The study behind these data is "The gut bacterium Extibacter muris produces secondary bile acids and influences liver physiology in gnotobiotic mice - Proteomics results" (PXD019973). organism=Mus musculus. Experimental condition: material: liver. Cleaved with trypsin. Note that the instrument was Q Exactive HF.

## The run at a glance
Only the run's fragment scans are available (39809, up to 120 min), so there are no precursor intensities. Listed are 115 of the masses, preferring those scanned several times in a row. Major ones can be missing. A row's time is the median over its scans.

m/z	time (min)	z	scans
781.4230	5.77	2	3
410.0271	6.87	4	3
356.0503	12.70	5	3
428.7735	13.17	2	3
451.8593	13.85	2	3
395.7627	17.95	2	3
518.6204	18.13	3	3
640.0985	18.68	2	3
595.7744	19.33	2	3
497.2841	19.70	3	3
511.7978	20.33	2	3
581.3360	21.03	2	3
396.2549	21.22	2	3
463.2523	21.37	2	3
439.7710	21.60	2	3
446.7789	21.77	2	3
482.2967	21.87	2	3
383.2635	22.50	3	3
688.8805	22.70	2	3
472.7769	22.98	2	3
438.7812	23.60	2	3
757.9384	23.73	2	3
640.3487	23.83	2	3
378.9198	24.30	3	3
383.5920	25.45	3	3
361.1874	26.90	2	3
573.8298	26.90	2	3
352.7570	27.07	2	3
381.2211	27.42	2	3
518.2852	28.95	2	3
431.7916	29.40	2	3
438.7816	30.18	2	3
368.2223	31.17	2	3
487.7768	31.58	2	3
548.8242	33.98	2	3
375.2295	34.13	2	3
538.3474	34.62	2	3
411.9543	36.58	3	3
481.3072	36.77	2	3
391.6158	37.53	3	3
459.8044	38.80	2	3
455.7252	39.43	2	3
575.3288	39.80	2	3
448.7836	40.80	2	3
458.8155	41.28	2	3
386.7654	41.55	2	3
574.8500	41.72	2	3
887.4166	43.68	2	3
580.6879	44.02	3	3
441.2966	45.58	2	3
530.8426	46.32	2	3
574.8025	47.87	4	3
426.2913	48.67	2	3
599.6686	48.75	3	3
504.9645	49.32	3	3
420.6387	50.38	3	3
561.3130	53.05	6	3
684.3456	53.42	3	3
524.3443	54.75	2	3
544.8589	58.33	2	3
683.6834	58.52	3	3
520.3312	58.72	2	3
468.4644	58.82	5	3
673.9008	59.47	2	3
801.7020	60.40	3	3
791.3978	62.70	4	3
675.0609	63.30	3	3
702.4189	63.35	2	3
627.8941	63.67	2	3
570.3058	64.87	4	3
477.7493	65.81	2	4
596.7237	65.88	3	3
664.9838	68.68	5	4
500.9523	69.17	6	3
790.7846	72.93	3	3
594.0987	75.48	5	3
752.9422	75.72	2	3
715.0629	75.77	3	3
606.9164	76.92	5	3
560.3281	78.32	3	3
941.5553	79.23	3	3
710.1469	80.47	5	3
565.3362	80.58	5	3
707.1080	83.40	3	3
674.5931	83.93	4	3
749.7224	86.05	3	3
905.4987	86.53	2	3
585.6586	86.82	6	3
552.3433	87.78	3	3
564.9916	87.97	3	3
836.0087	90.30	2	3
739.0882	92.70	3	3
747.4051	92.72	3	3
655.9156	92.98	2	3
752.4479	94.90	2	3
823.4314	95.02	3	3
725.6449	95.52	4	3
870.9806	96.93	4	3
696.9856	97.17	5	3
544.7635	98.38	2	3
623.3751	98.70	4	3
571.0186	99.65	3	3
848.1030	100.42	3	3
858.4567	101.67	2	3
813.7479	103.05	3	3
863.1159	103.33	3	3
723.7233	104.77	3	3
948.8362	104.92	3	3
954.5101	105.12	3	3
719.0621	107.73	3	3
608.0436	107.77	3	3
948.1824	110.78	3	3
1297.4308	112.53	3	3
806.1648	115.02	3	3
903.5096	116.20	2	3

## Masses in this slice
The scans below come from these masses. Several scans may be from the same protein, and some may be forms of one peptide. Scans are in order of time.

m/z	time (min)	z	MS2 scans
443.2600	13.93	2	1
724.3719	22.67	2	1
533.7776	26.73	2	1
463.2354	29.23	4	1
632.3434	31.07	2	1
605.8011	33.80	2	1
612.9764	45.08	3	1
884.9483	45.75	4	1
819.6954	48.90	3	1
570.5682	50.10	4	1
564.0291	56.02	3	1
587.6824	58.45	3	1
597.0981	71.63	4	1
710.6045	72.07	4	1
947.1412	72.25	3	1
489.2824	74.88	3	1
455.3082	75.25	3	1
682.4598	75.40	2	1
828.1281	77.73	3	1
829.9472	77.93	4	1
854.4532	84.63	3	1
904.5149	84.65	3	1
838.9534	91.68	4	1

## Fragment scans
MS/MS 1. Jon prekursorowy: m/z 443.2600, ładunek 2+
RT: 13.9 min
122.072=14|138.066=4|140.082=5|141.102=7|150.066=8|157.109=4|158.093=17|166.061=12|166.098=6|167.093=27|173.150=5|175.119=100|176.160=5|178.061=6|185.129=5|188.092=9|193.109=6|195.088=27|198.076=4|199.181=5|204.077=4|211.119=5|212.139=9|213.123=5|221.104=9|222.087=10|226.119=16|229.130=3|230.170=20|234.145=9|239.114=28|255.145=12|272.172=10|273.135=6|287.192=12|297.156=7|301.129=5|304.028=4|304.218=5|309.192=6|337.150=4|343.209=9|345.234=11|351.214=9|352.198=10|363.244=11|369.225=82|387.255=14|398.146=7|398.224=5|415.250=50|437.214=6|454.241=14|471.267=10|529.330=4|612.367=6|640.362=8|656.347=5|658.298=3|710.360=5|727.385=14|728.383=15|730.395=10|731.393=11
Assignments: 175.12 y1; 343.21 y3; 471.27 y5; 287.19 b1; 415.25 b2; 640.36 b5; 157.11 y1-H2O; 158.09 y1-NH3; 229.13 y2-NH3; 454.24 y5-NH3; 398.22 b2-NH3; 387.26 a2; 612.37 a5; 226.12 int. GAP; 297.16 int. GAPA; 230.17 whole tag
Candidate: [TMT6plex]-GQGAPAR 95%
Protein: Cilia- and flagella-associated protein 298 (Cfap298, Q8BL95)

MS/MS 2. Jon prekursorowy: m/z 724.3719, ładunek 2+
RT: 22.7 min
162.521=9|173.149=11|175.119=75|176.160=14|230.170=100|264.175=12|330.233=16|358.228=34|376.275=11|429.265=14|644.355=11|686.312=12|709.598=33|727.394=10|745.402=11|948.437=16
Assignments: 175.12 y1; 948.44 y10; 358.23 b1; 429.27 b2; 644.36 b5; 745.40 b6; 686.31 y7-NH3; 727.39 b6-H2O; 330.23 a1; 230.17 whole tag
Candidate: [TMT6plex]-QAAGSTPGTASDR 95%
Protein: RPA-interacting protein (Rpain, Q9CWY9)

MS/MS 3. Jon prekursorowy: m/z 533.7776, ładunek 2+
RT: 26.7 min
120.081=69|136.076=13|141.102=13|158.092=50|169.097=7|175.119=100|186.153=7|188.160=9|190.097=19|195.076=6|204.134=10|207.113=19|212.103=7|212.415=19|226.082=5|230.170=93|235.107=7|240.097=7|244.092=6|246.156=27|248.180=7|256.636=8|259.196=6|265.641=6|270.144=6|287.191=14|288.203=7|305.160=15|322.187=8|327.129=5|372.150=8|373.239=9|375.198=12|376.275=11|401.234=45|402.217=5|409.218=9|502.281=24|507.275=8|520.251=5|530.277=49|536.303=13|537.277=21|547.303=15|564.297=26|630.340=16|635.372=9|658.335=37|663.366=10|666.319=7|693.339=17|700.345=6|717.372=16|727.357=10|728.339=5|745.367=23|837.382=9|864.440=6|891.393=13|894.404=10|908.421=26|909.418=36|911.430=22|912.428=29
Assignments: 175.12 y1; 322.19 y2; 409.22 y3; 537.28 y4; 666.32 y5; 287.19 b1; 401.23 b2; 530.28 b3; 658.34 b4; 745.37 b5; 158.09 y1-NH3; 305.16 y2-NH3; 520.25 y4-NH3; 727.36 b5-H2O; 728.34 b5-NH3; 259.20 a1; 373.24 a2; 502.28 a3; 630.34 a4; 717.37 a5; 207.11 int. SF-CO; 226.08 int. NE-H2O; 235.11 int. SF; 244.09 int. NE; 372.15 int. NEQ; 120.08 imm F; 230.17 whole tag
Candidate: [TMT6plex]-GNEQSFR 99%
Protein: H-2 class I histocompatibility antigen, D-K alpha chain (H2-D1, P14426) (or a close relative)

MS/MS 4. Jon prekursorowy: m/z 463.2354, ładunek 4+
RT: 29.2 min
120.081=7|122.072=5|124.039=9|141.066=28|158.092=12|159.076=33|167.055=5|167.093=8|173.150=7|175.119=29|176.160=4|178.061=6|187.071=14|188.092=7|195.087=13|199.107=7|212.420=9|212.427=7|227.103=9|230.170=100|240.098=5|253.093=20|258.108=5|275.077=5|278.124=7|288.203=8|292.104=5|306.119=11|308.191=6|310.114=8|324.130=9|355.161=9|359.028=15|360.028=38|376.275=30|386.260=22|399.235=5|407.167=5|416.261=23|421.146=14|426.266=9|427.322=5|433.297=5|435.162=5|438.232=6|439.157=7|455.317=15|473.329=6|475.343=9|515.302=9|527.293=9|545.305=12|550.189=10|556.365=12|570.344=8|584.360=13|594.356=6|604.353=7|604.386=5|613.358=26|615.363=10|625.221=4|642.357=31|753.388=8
Assignments: 175.12 y1; 288.20 y2; 416.26 y3; 545.31 y4; 642.36 y5; 613.36 y8^2+; 187.07 b2; 625.22 b6; 158.09 y1-NH3; 399.24 y3-NH3; 527.29 y4-H2O; 753.39 y6-H2O; 604.35 y8-H2O^2+; 159.08 a2; 306.12 int. EGH-H2O; 310.11 int. GHD; 324.13 int. EGH; 355.16 int. PEQ; 407.17 int. GHDP; 439.16 int. EGHD; 570.34 int. DPK[TMT6plex]; 584.36 int. PK[TMT6plex]E; 230.17 whole tag
Candidate: GEEGHDPK[TMT6plex]EPEQLR 99%
Protein: Heterogeneous nuclear ribonucleoprotein A3 (Hnrnpa3, Q8BG05)

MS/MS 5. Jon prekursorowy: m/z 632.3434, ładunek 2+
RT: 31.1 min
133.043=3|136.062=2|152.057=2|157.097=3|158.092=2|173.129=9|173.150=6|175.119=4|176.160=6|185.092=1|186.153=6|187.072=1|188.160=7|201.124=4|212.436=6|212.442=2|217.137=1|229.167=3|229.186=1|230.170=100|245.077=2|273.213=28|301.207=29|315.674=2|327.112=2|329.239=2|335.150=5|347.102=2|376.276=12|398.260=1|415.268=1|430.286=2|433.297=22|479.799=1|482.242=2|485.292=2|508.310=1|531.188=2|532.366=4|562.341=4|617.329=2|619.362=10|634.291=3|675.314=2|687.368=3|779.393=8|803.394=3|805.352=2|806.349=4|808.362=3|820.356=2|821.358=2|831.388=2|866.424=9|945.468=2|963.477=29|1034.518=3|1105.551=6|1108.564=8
Assignments: 376.28 y1; 433.30 y2; 562.34 y3; 619.36 y4; 779.39 y5; 866.42 y6; 963.48 y7; 482.24 y7^2+; 301.21 b1; 398.26 b2; 485.29 b3; 831.39 b6; 945.47 y7-H2O; 273.21 a1; 803.39 a6; 157.10 int. PS-CO; 185.09 int. PS; 187.07 int. GE; 347.10 int. C[Carbamidomethyl]GE; 531.19 int. PSC[Carbamidomethyl]GE; 133.04 imm C(cam); 230.17 whole tag
Candidate: [TMT6plex]-APSC[Carbamidomethyl]GEGK[TMT6plex] 99%
Protein: Anamorsin (Ciapin1, Q8WTY4)

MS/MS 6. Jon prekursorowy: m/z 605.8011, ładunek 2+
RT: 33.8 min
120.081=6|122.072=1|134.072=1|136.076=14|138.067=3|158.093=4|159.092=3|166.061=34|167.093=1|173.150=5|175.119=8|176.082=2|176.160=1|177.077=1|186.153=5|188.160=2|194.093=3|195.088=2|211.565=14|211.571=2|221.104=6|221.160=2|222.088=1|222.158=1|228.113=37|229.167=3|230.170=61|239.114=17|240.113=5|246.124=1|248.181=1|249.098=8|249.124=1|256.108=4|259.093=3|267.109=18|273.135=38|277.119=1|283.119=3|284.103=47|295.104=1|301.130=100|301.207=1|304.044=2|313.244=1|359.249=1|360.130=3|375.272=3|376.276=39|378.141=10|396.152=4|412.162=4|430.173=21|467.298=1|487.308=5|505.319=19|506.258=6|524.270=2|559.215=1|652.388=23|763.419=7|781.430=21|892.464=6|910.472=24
Assignments: 376.28 y1; 505.32 y2; 652.39 y3; 781.43 y4; 910.47 y5; 524.27 y6^2+; 301.13 b2; 430.17 b3; 559.22 b4; 359.25 y1-NH3; 487.31 y2-H2O; 763.42 y4-H2O; 892.46 y5-H2O; 283.12 b2-H2O; 412.16 b3-H2O; 273.14 a2; 239.11 int. HE-CO; 249.10 int. HE-H2O; 249.12 int. EF-CO; 259.09 int. EE; 267.11 int. HE; 277.12 int. EF; 378.14 int. HEE-H2O; 396.15 int. HEE; 120.08 imm F; 136.08 imm Y; 230.17 whole tag
Candidate: YHEEFEK[TMT6plex] 99%
Protein: LIM and SH3 domain protein 1 (Lasp1, Q61792)

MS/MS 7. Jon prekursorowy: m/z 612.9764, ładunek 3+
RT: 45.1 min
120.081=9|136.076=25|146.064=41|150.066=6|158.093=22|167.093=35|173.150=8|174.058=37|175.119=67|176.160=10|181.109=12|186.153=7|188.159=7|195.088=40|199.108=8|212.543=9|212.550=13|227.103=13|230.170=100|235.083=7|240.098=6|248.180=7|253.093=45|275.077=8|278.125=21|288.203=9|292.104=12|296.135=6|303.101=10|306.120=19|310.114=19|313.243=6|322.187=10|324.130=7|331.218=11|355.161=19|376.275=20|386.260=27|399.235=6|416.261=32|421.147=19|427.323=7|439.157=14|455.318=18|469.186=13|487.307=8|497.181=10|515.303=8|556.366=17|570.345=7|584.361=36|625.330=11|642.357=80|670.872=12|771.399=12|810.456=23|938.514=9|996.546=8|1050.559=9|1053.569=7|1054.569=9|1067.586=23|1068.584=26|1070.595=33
Assignments: 175.12 y1; 288.20 y2; 416.26 y3; 642.36 y5; 771.40 y6; 670.87 y9^2+; 174.06 b1; 303.10 b2; 497.18 b4; 158.09 y1-NH3; 399.24 y3-NH3; 625.33 y5-NH3; 146.06 a1; 469.19 a4; 306.12 int. EGH-H2O; 310.11 int. GHD; 324.13 int. EGH; 355.16 int. PEQ; 439.16 int. EGHD; 570.35 int. DPK[TMT6plex]; 584.36 int. PK[TMT6plex]E; 810.46 int. PK[TMT6plex]EPE; 938.51 int. PK[TMT6plex]EPEQ; 230.17 whole tag
Candidate: [Acetyl]-MEGHDPK[TMT6plex]EPEQLR 99%
Protein: a variant or close relative of Heterogeneous nuclear ribonucleoprotein A3 (Hnrnpa3, Q8BG05)

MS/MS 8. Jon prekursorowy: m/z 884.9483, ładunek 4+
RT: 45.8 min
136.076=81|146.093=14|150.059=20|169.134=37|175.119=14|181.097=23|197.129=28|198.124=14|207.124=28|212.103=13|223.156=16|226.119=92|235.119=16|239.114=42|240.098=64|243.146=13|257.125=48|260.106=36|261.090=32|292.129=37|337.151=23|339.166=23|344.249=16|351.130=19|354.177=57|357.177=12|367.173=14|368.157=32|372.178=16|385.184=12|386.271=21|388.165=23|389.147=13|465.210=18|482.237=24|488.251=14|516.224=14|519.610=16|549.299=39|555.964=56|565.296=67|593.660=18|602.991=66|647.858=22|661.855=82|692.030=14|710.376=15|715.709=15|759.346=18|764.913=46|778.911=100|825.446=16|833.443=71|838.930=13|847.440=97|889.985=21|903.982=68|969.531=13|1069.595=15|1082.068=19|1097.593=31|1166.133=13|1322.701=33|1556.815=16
Assignments: 150.06 y1; 759.35 y6; 386.27 b1; 969.53 b6; 1097.59 b7; 549.30 b7^2+; 1322.70 b9; 661.86 b9^2+; 710.38 b10^2+; 1556.82 b11; 778.91 b11^2+; 519.61 b11^3+; 847.44 b12^2+; 565.30 b12^3+; 903.98 b13^2+; 602.99 b13^3+; 1082.07 b17^2+; 260.11 y2-H2O; 261.09 y2-NH3; 388.17 y3-H2O; 389.15 y3-NH3; 516.22 y4-H2O; 838.93 b12-NH3^2+; 1069.60 a7; 169.13 int. PV-CO; 197.13 int. PV; 198.12 int. QP-CO; 207.12 int. PH-CO; 226.12 int. QP; 235.12 int. PH; 257.13 int. QQ; 292.13 int. YQ; 354.18 int. QQP; 357.18 int. PTSA; 372.18 int. PHH; 385.18 int. QQQ; 482.24 int. QQQP; 488.25 int. PVYQ; 136.08 imm Y
Candidate: [TMT6plex]-RPTEQQQPQPHHIPTSAPVYQQPQQQQM 90%
Protein: LIM and SH3 domain protein 1 (Lasp1, Q61792)

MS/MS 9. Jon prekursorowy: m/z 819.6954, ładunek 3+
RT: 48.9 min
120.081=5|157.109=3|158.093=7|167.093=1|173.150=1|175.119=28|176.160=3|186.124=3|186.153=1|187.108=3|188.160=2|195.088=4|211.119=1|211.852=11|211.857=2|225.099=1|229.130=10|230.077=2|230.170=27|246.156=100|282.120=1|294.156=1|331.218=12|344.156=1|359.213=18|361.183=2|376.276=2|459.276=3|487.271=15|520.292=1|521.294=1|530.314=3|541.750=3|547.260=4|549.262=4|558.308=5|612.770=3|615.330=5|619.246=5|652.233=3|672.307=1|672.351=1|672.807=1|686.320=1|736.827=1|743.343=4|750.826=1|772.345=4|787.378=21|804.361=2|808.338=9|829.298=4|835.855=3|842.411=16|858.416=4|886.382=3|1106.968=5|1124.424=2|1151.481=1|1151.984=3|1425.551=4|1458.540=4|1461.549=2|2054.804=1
Assignments: 175.12 y1; 246.16 y2; 361.18 y3; 549.26 y5; 686.32 y6; 743.34 y7; 842.41 y8; 835.86 y15^2+; 359.21 b1; 487.27 b2; 558.31 b3; 615.33 b4; 672.35 b5; 787.38 b6; 858.42 b7; 157.11 y1-H2O; 158.09 y1-NH3; 229.13 y2-NH3; 344.16 y3-NH3; 331.22 a1; 459.28 a2; 530.31 a3; 167.09 int. GH-CO; 195.09 int. GH; 225.10 int. HS; 230.08 int. GGD; 282.12 int. GHS; 294.16 int. VGH; 120.08 imm F; 230.17 whole tag
Candidate: [TMT6plex]-EQAGGDATENFEDVGHSTDAR with a sodium ion in place of a proton (+21.982 Da) (unlocalised) 90%
Protein: Cytochrome b5 (Cyb5a, P56395)

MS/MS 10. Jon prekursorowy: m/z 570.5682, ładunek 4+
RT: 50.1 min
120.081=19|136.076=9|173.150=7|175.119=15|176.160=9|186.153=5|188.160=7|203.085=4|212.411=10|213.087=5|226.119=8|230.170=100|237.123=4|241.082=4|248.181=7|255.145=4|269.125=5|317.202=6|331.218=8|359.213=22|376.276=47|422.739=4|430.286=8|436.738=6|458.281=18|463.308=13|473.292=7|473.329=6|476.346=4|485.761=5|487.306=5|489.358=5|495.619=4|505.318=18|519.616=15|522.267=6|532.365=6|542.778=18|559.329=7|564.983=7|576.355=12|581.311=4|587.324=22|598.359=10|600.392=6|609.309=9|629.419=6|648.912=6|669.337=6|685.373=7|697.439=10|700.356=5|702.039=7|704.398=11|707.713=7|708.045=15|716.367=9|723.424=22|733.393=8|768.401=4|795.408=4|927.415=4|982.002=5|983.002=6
Assignments: 376.28 y1; 505.32 y2; 576.36 y3; 723.42 y4; 598.36 y6^2+; 704.40 y8^2+; 564.98 y10^3+; 359.21 b1; 458.28 b2; 587.32 b3; 716.37 b4; 436.74 b5^2+; 542.78 b7^2+; 519.62 b9^3+; 487.31 y2-H2O; 331.22 a1; 430.29 a2; 559.33 a3; 213.09 int. PD; 473.29 int. DK[TMT6plex]; 685.37 int. PDK[TMT6plex]D; 120.08 imm F; 230.17 whole tag
Candidate: [TMT6plex]-EVEERPDK[TMT6plex]DFAEK[TMT6plex] 99%
Protein: Leucine-rich repeat flightless-interacting protein 1 (Lrrfip1, Q3UZ39)

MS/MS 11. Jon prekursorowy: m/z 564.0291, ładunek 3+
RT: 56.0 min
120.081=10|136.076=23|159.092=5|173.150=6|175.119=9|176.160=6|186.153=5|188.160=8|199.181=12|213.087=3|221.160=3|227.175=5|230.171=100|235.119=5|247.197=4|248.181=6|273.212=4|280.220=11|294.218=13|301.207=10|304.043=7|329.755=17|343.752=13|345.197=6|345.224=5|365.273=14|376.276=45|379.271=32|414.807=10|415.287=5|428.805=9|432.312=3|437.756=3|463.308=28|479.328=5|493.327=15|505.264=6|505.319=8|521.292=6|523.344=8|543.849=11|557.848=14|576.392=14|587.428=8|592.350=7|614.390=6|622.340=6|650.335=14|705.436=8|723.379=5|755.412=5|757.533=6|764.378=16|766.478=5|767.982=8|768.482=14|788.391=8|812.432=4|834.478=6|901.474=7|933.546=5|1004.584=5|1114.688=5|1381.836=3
Assignments: 376.28 y1; 463.31 y2; 576.39 y3; 705.44 y4; 834.48 y5; 933.55 y6; 1004.58 y7; 587.43 b1; 294.22 b1^2+; 343.75 b2^2+; 757.53 b3; 379.27 b3^2+; 428.81 b4^2+; 493.33 b5^2+; 1114.69 b6; 557.85 b6^2+; 614.39 b7^2+; 230.17 whole tag
Candidate: [TMT6plex]-K[TMT6plex]VAVEELSK[TMT6plex] 99%
Protein: Ribosyldihydronicotinamide dehydrogenase [quinone] (Nqo2, Q9JI75)

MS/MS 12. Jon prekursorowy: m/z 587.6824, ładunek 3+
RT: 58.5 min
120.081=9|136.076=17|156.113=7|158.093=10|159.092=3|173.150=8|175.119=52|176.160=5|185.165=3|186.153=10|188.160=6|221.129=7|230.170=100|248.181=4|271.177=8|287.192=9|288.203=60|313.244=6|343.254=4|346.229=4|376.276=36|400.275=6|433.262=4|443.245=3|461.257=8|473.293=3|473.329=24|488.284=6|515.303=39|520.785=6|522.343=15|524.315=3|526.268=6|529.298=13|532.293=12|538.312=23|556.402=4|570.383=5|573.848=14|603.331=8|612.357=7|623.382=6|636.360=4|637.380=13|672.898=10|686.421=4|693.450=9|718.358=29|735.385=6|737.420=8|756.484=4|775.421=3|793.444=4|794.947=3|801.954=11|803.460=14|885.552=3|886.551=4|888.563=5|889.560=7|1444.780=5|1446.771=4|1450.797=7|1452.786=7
Assignments: 175.12 y1; 288.20 y2; 488.28 y4; 686.42 y6; 522.34 y7^2+; 287.19 b1; 461.26 b3; 532.29 b4; 603.33 b5; 718.36 b6; 538.31 b7^2+; 637.38 b9^2+; 672.90 b10^2+; 737.42 b11^2+; 158.09 y1-NH3; 271.18 y2-NH3; 443.25 b3-H2O; 346.23 a2; 433.26 a3; 473.29 int. DK[TMT6plex]; 556.40 int. K[TMT6plex]VV; 230.17 whole tag
Candidate: [TMT6plex]-GSSAADK[TMT6plex]VVAEIR 99%
Protein: Peroxisomal multifunctional enzyme type 2 (Hsd17b4, P51660)

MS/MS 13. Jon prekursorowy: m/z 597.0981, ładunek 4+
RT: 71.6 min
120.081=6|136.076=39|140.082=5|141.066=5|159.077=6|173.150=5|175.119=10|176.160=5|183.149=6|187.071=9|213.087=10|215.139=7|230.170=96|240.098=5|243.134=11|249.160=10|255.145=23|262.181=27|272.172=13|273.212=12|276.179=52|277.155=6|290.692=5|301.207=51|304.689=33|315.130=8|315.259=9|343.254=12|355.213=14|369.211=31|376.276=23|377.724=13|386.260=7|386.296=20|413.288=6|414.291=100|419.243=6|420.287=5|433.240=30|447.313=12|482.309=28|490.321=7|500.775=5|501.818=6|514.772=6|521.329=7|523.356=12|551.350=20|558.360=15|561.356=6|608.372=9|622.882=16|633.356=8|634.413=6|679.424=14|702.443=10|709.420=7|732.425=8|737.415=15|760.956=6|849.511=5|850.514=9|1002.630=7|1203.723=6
Assignments: 175.12 y1; 272.17 y2; 482.31 y4; 420.29 y5^2+; 1002.63 y6; 501.82 y6^2+; 558.36 y7^2+; 622.88 y8^2+; 679.42 y9^2+; 760.96 y10^2+; 301.21 b1; 414.29 b2; 551.35 b3; 276.18 b3^2+; 608.37 b4; 304.69 b4^2+; 737.42 b5; 369.21 b5^2+; 433.24 b6^2+; 514.77 b7^2+; 255.15 y2-NH3; 273.21 a1; 386.30 a2; 523.36 a3; 709.42 a5; 159.08 int. GE-CO; 187.07 int. GE; 215.14 int. LE-CO; 243.13 int. LE; 249.16 int. YL-CO; 277.16 int. YL; 315.13 int. GEQ; 521.33 int. YK[TMT6plex]; 634.41 int. LYK[TMT6plex]; 136.08 imm Y; 230.17 whole tag
Candidate: [TMT6plex]-ALHGEQYLELYK[TMT6plex]PLPR 99%
Protein: Peroxisomal multifunctional enzyme type 2 (Hsd17b4, P51660)

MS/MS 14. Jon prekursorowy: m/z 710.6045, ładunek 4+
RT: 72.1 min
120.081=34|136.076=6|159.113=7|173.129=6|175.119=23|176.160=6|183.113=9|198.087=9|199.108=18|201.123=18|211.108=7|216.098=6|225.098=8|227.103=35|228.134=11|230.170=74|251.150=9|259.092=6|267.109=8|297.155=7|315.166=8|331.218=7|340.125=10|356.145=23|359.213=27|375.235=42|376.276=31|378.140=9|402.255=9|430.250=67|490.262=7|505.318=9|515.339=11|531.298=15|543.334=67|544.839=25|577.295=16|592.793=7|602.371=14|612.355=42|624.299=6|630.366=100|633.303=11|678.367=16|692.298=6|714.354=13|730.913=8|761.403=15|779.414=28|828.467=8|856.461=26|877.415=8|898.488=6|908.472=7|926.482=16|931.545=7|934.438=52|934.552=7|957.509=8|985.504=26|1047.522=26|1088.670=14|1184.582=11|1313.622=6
Assignments: 175.12 y1; 375.24 y3; 490.26 y4; 577.30 y5; 714.35 y6; 877.42 y7; 934.44 y8; 1047.52 y9; 1184.58 y10; 592.79 y10^2+; 1313.62 y11; 359.21 b1; 430.25 b2; 543.33 b3; 630.37 b4; 856.46 b6; 985.50 b7; 612.36 b4-H2O; 331.22 a1; 402.26 a2; 515.34 a3; 602.37 a4; 828.47 a6; 957.51 a7; 173.13 int. LS-CO; 183.11 int. LS-H2O; 198.09 int. QS-H2O; 199.11 int. PE-CO; 201.12 int. LS; 216.10 int. QS; 225.10 int. HS; 227.10 int. PE; 228.13 int. VQ; 251.15 int. HL; 259.09 int. EE; 267.11 int. EH; 297.16 int. VQS-H2O; 315.17 int. VQS; 340.13 int. HSD; 356.15 int. PEE; 136.08 imm Y; 230.17 whole tag
Candidate: [TMT6plex]-EALSPEEVQSVQEHLGYHSDSLR 99%
Protein: Anamorsin (Ciapin1, Q8WTY4)

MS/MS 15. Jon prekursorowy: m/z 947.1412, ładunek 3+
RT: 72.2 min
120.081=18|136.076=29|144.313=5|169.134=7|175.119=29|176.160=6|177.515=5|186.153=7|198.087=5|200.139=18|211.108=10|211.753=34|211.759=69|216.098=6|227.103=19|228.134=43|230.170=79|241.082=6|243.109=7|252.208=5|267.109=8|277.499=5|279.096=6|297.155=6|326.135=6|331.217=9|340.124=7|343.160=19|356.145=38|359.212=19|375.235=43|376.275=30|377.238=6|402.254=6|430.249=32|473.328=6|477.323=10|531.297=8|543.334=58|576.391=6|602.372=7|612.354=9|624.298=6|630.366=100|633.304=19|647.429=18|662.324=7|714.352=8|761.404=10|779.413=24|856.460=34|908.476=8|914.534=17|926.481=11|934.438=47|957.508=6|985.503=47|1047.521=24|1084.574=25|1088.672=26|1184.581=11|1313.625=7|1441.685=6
The same neutral mass as scan 14, at another charge and at about the same time. Recurring here: scan 14's b7, y1, y3, y6, y8, y9, y10 and y11.
Assignments: 175.12 y1; 375.24 y3; 714.35 y6; 934.44 y8; 1047.52 y9; 1184.58 y10; 1313.63 y11; 1441.69 y12; 359.21 b1; 430.25 b2; 543.33 b3; 630.37 b4; 856.46 b6; 985.50 b7; 1084.57 b8; 612.35 b4-H2O; 331.22 a1; 402.25 a2; 602.37 a4; 957.51 a7; 198.09 int. QS-H2O; 200.14 int. VQ-CO; 216.10 int. QS; 227.10 int. PE; 228.13 int. VQ; 267.11 int. EH; 340.12 int. HSD; 356.15 int. PEE; 136.08 imm Y; 230.17 whole tag
Candidate: [TMT6plex]-EALSPEEVQSVQEHLGYHSDSLR 99%
Protein: Anamorsin (Ciapin1, Q8WTY4)

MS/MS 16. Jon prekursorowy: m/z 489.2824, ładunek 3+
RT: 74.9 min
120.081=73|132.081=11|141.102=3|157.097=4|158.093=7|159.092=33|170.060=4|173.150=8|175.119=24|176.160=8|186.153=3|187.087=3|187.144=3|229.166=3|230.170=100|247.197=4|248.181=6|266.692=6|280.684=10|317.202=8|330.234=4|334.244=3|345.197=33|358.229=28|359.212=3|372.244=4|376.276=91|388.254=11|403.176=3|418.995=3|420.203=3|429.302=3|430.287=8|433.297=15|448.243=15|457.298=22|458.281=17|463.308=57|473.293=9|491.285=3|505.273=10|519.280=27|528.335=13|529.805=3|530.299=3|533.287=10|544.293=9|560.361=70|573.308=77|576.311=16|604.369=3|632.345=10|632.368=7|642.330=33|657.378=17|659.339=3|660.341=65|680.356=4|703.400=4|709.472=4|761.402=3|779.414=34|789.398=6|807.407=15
Assignments: 376.28 y1; 463.31 y2; 560.36 y3; 280.68 y3^2+; 345.20 b1; 458.28 b2; 573.31 b3; 660.34 b4; 807.41 b5; 642.33 b4-H2O; 789.40 b5-H2O; 317.20 a1; 430.29 a2; 632.35 a4; 779.41 a5; 120.08 imm F; 230.17 whole tag
Candidate: [TMT6plex]-DIDSFVPSK[TMT6plex] 99%
Protein: Dihydrolipoyllysine-residue acetyltransferase component of pyruvate dehydrogenase complex, mitochondrial (Dlat, Q8BMF4)

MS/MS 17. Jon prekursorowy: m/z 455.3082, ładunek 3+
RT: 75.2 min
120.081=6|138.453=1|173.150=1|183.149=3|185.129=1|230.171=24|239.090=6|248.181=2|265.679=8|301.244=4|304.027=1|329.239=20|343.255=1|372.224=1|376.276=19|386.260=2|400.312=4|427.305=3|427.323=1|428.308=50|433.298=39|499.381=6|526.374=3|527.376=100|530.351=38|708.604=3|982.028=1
Assignments: 376.28 y1; 433.30 y2; 530.35 y3; 265.68 y3^2+; 329.24 b1; 428.31 b2; 527.38 b3; 301.24 a1; 400.31 a2; 499.38 a3; 230.17 whole tag
Candidate: [TMT6plex]-VVVPPLPGK[TMT6plex] 99%
Protein: Sorting nexin-3 (Snx3, O70492)

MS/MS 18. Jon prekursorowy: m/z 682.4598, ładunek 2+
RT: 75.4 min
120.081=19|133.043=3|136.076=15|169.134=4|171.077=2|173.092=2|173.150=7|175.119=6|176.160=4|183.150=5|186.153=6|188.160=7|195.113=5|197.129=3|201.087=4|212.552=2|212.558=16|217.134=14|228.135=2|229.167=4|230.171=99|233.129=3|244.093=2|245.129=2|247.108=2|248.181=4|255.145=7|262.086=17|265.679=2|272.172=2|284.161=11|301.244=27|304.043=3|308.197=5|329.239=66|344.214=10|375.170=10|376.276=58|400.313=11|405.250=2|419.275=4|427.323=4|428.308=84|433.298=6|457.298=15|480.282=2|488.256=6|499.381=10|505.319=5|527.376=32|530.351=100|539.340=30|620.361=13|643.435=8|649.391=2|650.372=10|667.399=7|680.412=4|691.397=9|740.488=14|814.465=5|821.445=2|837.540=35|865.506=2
Same neutral mass as scan 17, at another charge and at about the same time. The peaks in common include that scan's b1, b2, b3, y1, y2 and y3.
Assignments: 376.28 y1; 433.30 y2; 530.35 y3; 643.44 y4; 740.49 y5; 837.54 y6; 419.28 y6^2+; 329.24 b1; 428.31 b2; 527.38 b3; 301.24 a1; 400.31 a2; 499.38 a3; 169.13 int. VP-CO; 195.11 int. PP; 197.13 int. VP; 308.20 int. PPL; 405.25 int. PPLP; 230.17 whole tag
Candidate: [TMT6plex]-VVVPPLPGK[TMT6plex] 99%
Protein: Sorting nexin-3 (Snx3, O70492)

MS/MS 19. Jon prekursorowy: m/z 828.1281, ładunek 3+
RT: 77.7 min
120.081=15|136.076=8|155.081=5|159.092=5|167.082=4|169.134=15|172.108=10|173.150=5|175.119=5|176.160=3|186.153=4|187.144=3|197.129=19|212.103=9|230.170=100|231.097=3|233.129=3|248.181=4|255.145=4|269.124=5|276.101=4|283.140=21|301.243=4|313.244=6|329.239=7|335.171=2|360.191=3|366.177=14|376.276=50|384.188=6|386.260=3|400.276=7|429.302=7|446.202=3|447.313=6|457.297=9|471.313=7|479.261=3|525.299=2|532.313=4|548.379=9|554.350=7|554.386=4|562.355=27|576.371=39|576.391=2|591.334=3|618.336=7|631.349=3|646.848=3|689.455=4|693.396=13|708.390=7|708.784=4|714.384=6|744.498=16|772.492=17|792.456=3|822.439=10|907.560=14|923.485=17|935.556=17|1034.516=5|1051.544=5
Assignments: 376.28 y1; 562.36 y2; 693.40 y3; 822.44 y4; 923.49 y5; 1051.54 y6; 576.37 b3; 772.49 b5; 935.56 b6; 1034.52 y6-NH3; 548.38 a3; 744.50 a5; 907.56 a6; 283.14 int. PGQ; 360.19 int. PVY; 384.19 int. PGQT; 446.20 int. YPGQ; 554.39 int. K[TMT6plex]PV; 120.08 imm F; 136.08 imm Y; 159.09 imm W; 230.17 whole tag
Candidate: FAK[TMT6plex]PVYPGQTLQTEMWK[TMT6plex] 99%
Protein: Peroxisomal multifunctional enzyme type 2 (Hsd17b4, P51660)

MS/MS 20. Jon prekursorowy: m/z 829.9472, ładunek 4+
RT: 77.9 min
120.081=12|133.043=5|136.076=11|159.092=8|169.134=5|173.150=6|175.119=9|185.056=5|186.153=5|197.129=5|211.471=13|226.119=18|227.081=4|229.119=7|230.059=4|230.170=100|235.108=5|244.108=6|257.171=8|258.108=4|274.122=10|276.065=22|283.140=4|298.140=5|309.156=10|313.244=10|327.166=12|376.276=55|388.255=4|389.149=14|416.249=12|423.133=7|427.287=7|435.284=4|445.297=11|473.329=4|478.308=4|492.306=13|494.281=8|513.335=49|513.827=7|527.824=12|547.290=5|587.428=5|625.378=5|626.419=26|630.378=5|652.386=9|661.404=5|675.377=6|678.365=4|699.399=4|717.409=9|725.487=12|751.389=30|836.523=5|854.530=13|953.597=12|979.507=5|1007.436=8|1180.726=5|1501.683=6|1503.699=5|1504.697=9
Assignments: 376.28 y1; 513.34 y2; 257.17 y2^2+; 626.42 y3; 725.49 y4; 854.53 y5; 953.60 y6; 1180.73 y9; 274.12 b2; 389.15 b3; 836.52 y5-H2O; 309.16 int. PQT-H2O; 327.17 int. PQT; 423.13 int. C[Carbamidomethyl]DF; 630.38 int. NASK[TMT6plex]; 120.08 imm F; 133.04 imm C(cam); 230.17 whole tag
Candidate: IC[Carbamidomethyl]DFSNASK[TMT6plex]PQTIQESTGGIVEVLHK[TMT6plex] 90%
Protein: Peroxisomal multifunctional enzyme type 2 (Hsd17b4, P51660)

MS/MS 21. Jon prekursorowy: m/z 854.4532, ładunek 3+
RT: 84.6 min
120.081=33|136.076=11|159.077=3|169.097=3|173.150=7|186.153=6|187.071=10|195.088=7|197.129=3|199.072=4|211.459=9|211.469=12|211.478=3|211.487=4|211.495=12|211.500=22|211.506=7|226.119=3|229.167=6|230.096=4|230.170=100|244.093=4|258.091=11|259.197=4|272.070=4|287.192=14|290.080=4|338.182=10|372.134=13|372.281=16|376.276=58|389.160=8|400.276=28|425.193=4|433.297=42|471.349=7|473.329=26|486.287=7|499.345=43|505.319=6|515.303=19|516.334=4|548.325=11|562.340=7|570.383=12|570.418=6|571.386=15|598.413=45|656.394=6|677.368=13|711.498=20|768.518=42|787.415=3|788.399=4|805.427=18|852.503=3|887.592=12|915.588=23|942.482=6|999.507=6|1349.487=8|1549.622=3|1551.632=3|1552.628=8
Assignments: none made
Candidate: unidentified

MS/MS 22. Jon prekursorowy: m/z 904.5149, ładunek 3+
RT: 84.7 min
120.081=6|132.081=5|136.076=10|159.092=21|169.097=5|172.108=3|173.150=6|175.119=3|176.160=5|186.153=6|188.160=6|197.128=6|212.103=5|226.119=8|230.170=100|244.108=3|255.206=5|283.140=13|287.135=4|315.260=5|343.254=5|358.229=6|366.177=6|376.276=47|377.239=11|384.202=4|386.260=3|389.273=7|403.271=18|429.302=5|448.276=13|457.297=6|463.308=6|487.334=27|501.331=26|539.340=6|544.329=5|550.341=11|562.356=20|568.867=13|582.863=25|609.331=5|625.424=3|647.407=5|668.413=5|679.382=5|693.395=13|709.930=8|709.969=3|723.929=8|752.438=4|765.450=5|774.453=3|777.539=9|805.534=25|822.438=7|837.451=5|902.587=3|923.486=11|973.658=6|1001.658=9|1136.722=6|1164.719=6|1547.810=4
Against scan 19, the neutral mass is about 229.16 Da heavier. The peaks in common include that scan's y1, y2, y3, y4 and y5. Shifted by that mass: scan 19's b3 to 805.53, b5 to 1001.66, b6 to 1164.72.
Assignments: 376.28 y1; 562.36 y2; 693.40 y3; 822.44 y4; 923.49 y5; 1547.81 y11; 377.24 b1; 448.28 b2; 805.53 b3; 403.27 b3^2+; 902.59 b4; 1001.66 b5; 501.33 b5^2+; 1164.72 b6; 582.86 b6^2+; 723.93 b9^2+; 774.45 b10^2+; 765.45 b10-H2O^2+; 777.54 a3; 973.66 a5; 1136.72 a6; 197.13 int. PV; 283.14 int. PGQ; 287.14 int. GQT; 429.30 int. AK[TMT6plex]; 625.42 int. AK[TMT6plex]PV; 120.08 imm F; 136.08 imm Y; 159.09 imm W; 230.17 whole tag
Candidate: [TMT6plex]-FAK[TMT6plex]PVYPGQTLQTEMWK[TMT6plex] 99%
Protein: Peroxisomal multifunctional enzyme type 2 (Hsd17b4, P51660)

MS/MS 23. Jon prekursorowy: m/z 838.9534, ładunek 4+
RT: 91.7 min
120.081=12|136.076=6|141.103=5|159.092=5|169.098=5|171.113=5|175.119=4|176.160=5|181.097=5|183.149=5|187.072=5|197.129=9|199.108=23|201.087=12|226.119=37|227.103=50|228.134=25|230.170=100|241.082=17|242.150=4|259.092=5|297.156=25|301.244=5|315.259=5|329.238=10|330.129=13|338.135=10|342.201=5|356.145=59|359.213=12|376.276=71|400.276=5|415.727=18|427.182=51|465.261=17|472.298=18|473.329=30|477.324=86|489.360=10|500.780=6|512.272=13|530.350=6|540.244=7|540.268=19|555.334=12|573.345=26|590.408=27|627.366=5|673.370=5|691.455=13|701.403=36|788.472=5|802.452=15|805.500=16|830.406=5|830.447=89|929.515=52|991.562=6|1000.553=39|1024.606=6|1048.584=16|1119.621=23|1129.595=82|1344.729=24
Assignments: 376.28 y1; 477.32 y2; 590.41 y3; 691.46 y4; 805.50 y5; 991.56 y7; 1048.58 y8; 1119.62 y9; 1344.73 y11; 359.21 b1; 472.30 b2; 573.35 b3; 701.40 b4; 830.45 b5; 929.52 b6; 1000.55 b7; 1129.60 b8; 788.47 y5-NH3; 555.33 b3-H2O; 802.45 a5; 171.11 int. VA; 187.07 int. GE; 199.11 int. EP-CO; 201.09 int. AE; 226.12 int. PQ; 227.10 int. EP; 228.13 int. VQ; 241.08 int. EE-H2O; 242.15 int. QI; 259.09 int. EE; 297.16 int. PQA; 330.13 int. EEA; 338.14 int. EPE-H2O; 356.15 int. EPE; 427.18 int. AEPE; 540.24 int. PQAGGE; 540.27 int. PEEAI; 230.17 whole tag
Candidate: [TMT6plex]-ELTQEVAEPEEAIVQIPQAGGENTITK[TMT6plex] 99%
Protein: Leucine-rich repeat flightless-interacting protein 1 (Lrrfip1, Q3UZ39)

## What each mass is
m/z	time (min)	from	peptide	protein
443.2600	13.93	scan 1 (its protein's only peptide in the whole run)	[TMT6plex]-GQGAPAR	Cfap298 (rests on one peptide)
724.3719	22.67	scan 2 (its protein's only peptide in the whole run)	[TMT6plex]-QAAGSTPGTASDR	Rpain (rests on one peptide)
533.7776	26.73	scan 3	[TMT6plex]-GNEQSFR	H2-D1 (or a close relative)
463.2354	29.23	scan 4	GEEGHDPK[TMT6plex]EPEQLR	Hnrnpa3
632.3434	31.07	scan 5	[TMT6plex]-APSC[Carbamidomethyl]GEGK[TMT6plex]	Ciapin1
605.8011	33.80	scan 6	YHEEFEK[TMT6plex]	Lasp1
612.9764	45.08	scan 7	[Acetyl]-MEGHDPK[TMT6plex]EPEQLR	a variant or close relative of Hnrnpa3
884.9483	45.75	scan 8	[TMT6plex]-RPTEQQQPQPHHIPTSAPVYQQPQQQQM	Lasp1
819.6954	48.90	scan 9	[TMT6plex]-EQAGGDATENFEDVGHSTDAR + a sodium ion in place of a proton (+21.982 Da) (site open)	Cyb5a
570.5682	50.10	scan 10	[TMT6plex]-EVEERPDK[TMT6plex]DFAEK[TMT6plex]	Lrrfip1
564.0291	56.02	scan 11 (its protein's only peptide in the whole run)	[TMT6plex]-K[TMT6plex]VAVEELSK[TMT6plex]	Nqo2 (rests on one peptide)
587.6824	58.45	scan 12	[TMT6plex]-GSSAADK[TMT6plex]VVAEIR	Hsd17b4
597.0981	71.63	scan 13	[TMT6plex]-ALHGEQYLELYK[TMT6plex]PLPR	Hsd17b4
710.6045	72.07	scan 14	[TMT6plex]-EALSPEEVQSVQEHLGYHSDSLR	Ciapin1
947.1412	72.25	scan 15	[TMT6plex]-EALSPEEVQSVQEHLGYHSDSLR	Ciapin1
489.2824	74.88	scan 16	[TMT6plex]-DIDSFVPSK[TMT6plex]	Dlat
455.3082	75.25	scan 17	[TMT6plex]-VVVPPLPGK[TMT6plex]	Snx3
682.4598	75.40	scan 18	[TMT6plex]-VVVPPLPGK[TMT6plex]	Snx3
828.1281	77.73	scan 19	FAK[TMT6plex]PVYPGQTLQTEMWK[TMT6plex]	Hsd17b4
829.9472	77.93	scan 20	IC[Carbamidomethyl]DFSNASK[TMT6plex]PQTIQESTGGIVEVLHK[TMT6plex]	Hsd17b4
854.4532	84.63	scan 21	unknown	-
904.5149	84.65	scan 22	[TMT6plex]-FAK[TMT6plex]PVYPGQTLQTEMWK[TMT6plex]	Hsd17b4
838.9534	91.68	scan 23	[TMT6plex]-ELTQEVAEPEEAIVQIPQAGGENTITK[TMT6plex]	Lrrfip1

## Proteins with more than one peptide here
- Scans 4 and 7: 2 peptides of Heterogeneous nuclear ribonucleoprotein A3 (Hnrnpa3, Q8BG05) or of its close relatives.
- Scans 5, 14 and 15: 2 peptides of Anamorsin (Ciapin1, Q8WTY4). These scans cover residues 133-155 and 232-239 of its 309 residues.
- Scans 6 and 8: 2 peptides of LIM and SH3 domain protein 1 (Lasp1, Q61792). These scans cover residues 122-128 and 154-181 of its 263 residues.
- Scans 10 and 23: 2 peptides of Leucine-rich repeat flightless-interacting protein 1 (Lrrfip1, Q3UZ39). These scans cover residues 51-63 and 456-482 of its 729 residues.
- Scans 12, 13, 19, 20 and 22: 4 peptides of Peroxisomal multifunctional enzyme type 2 (Hsd17b4, P51660). These scans cover residues 51-63, 276-301, 403-418 and 562-578 of its 735 residues.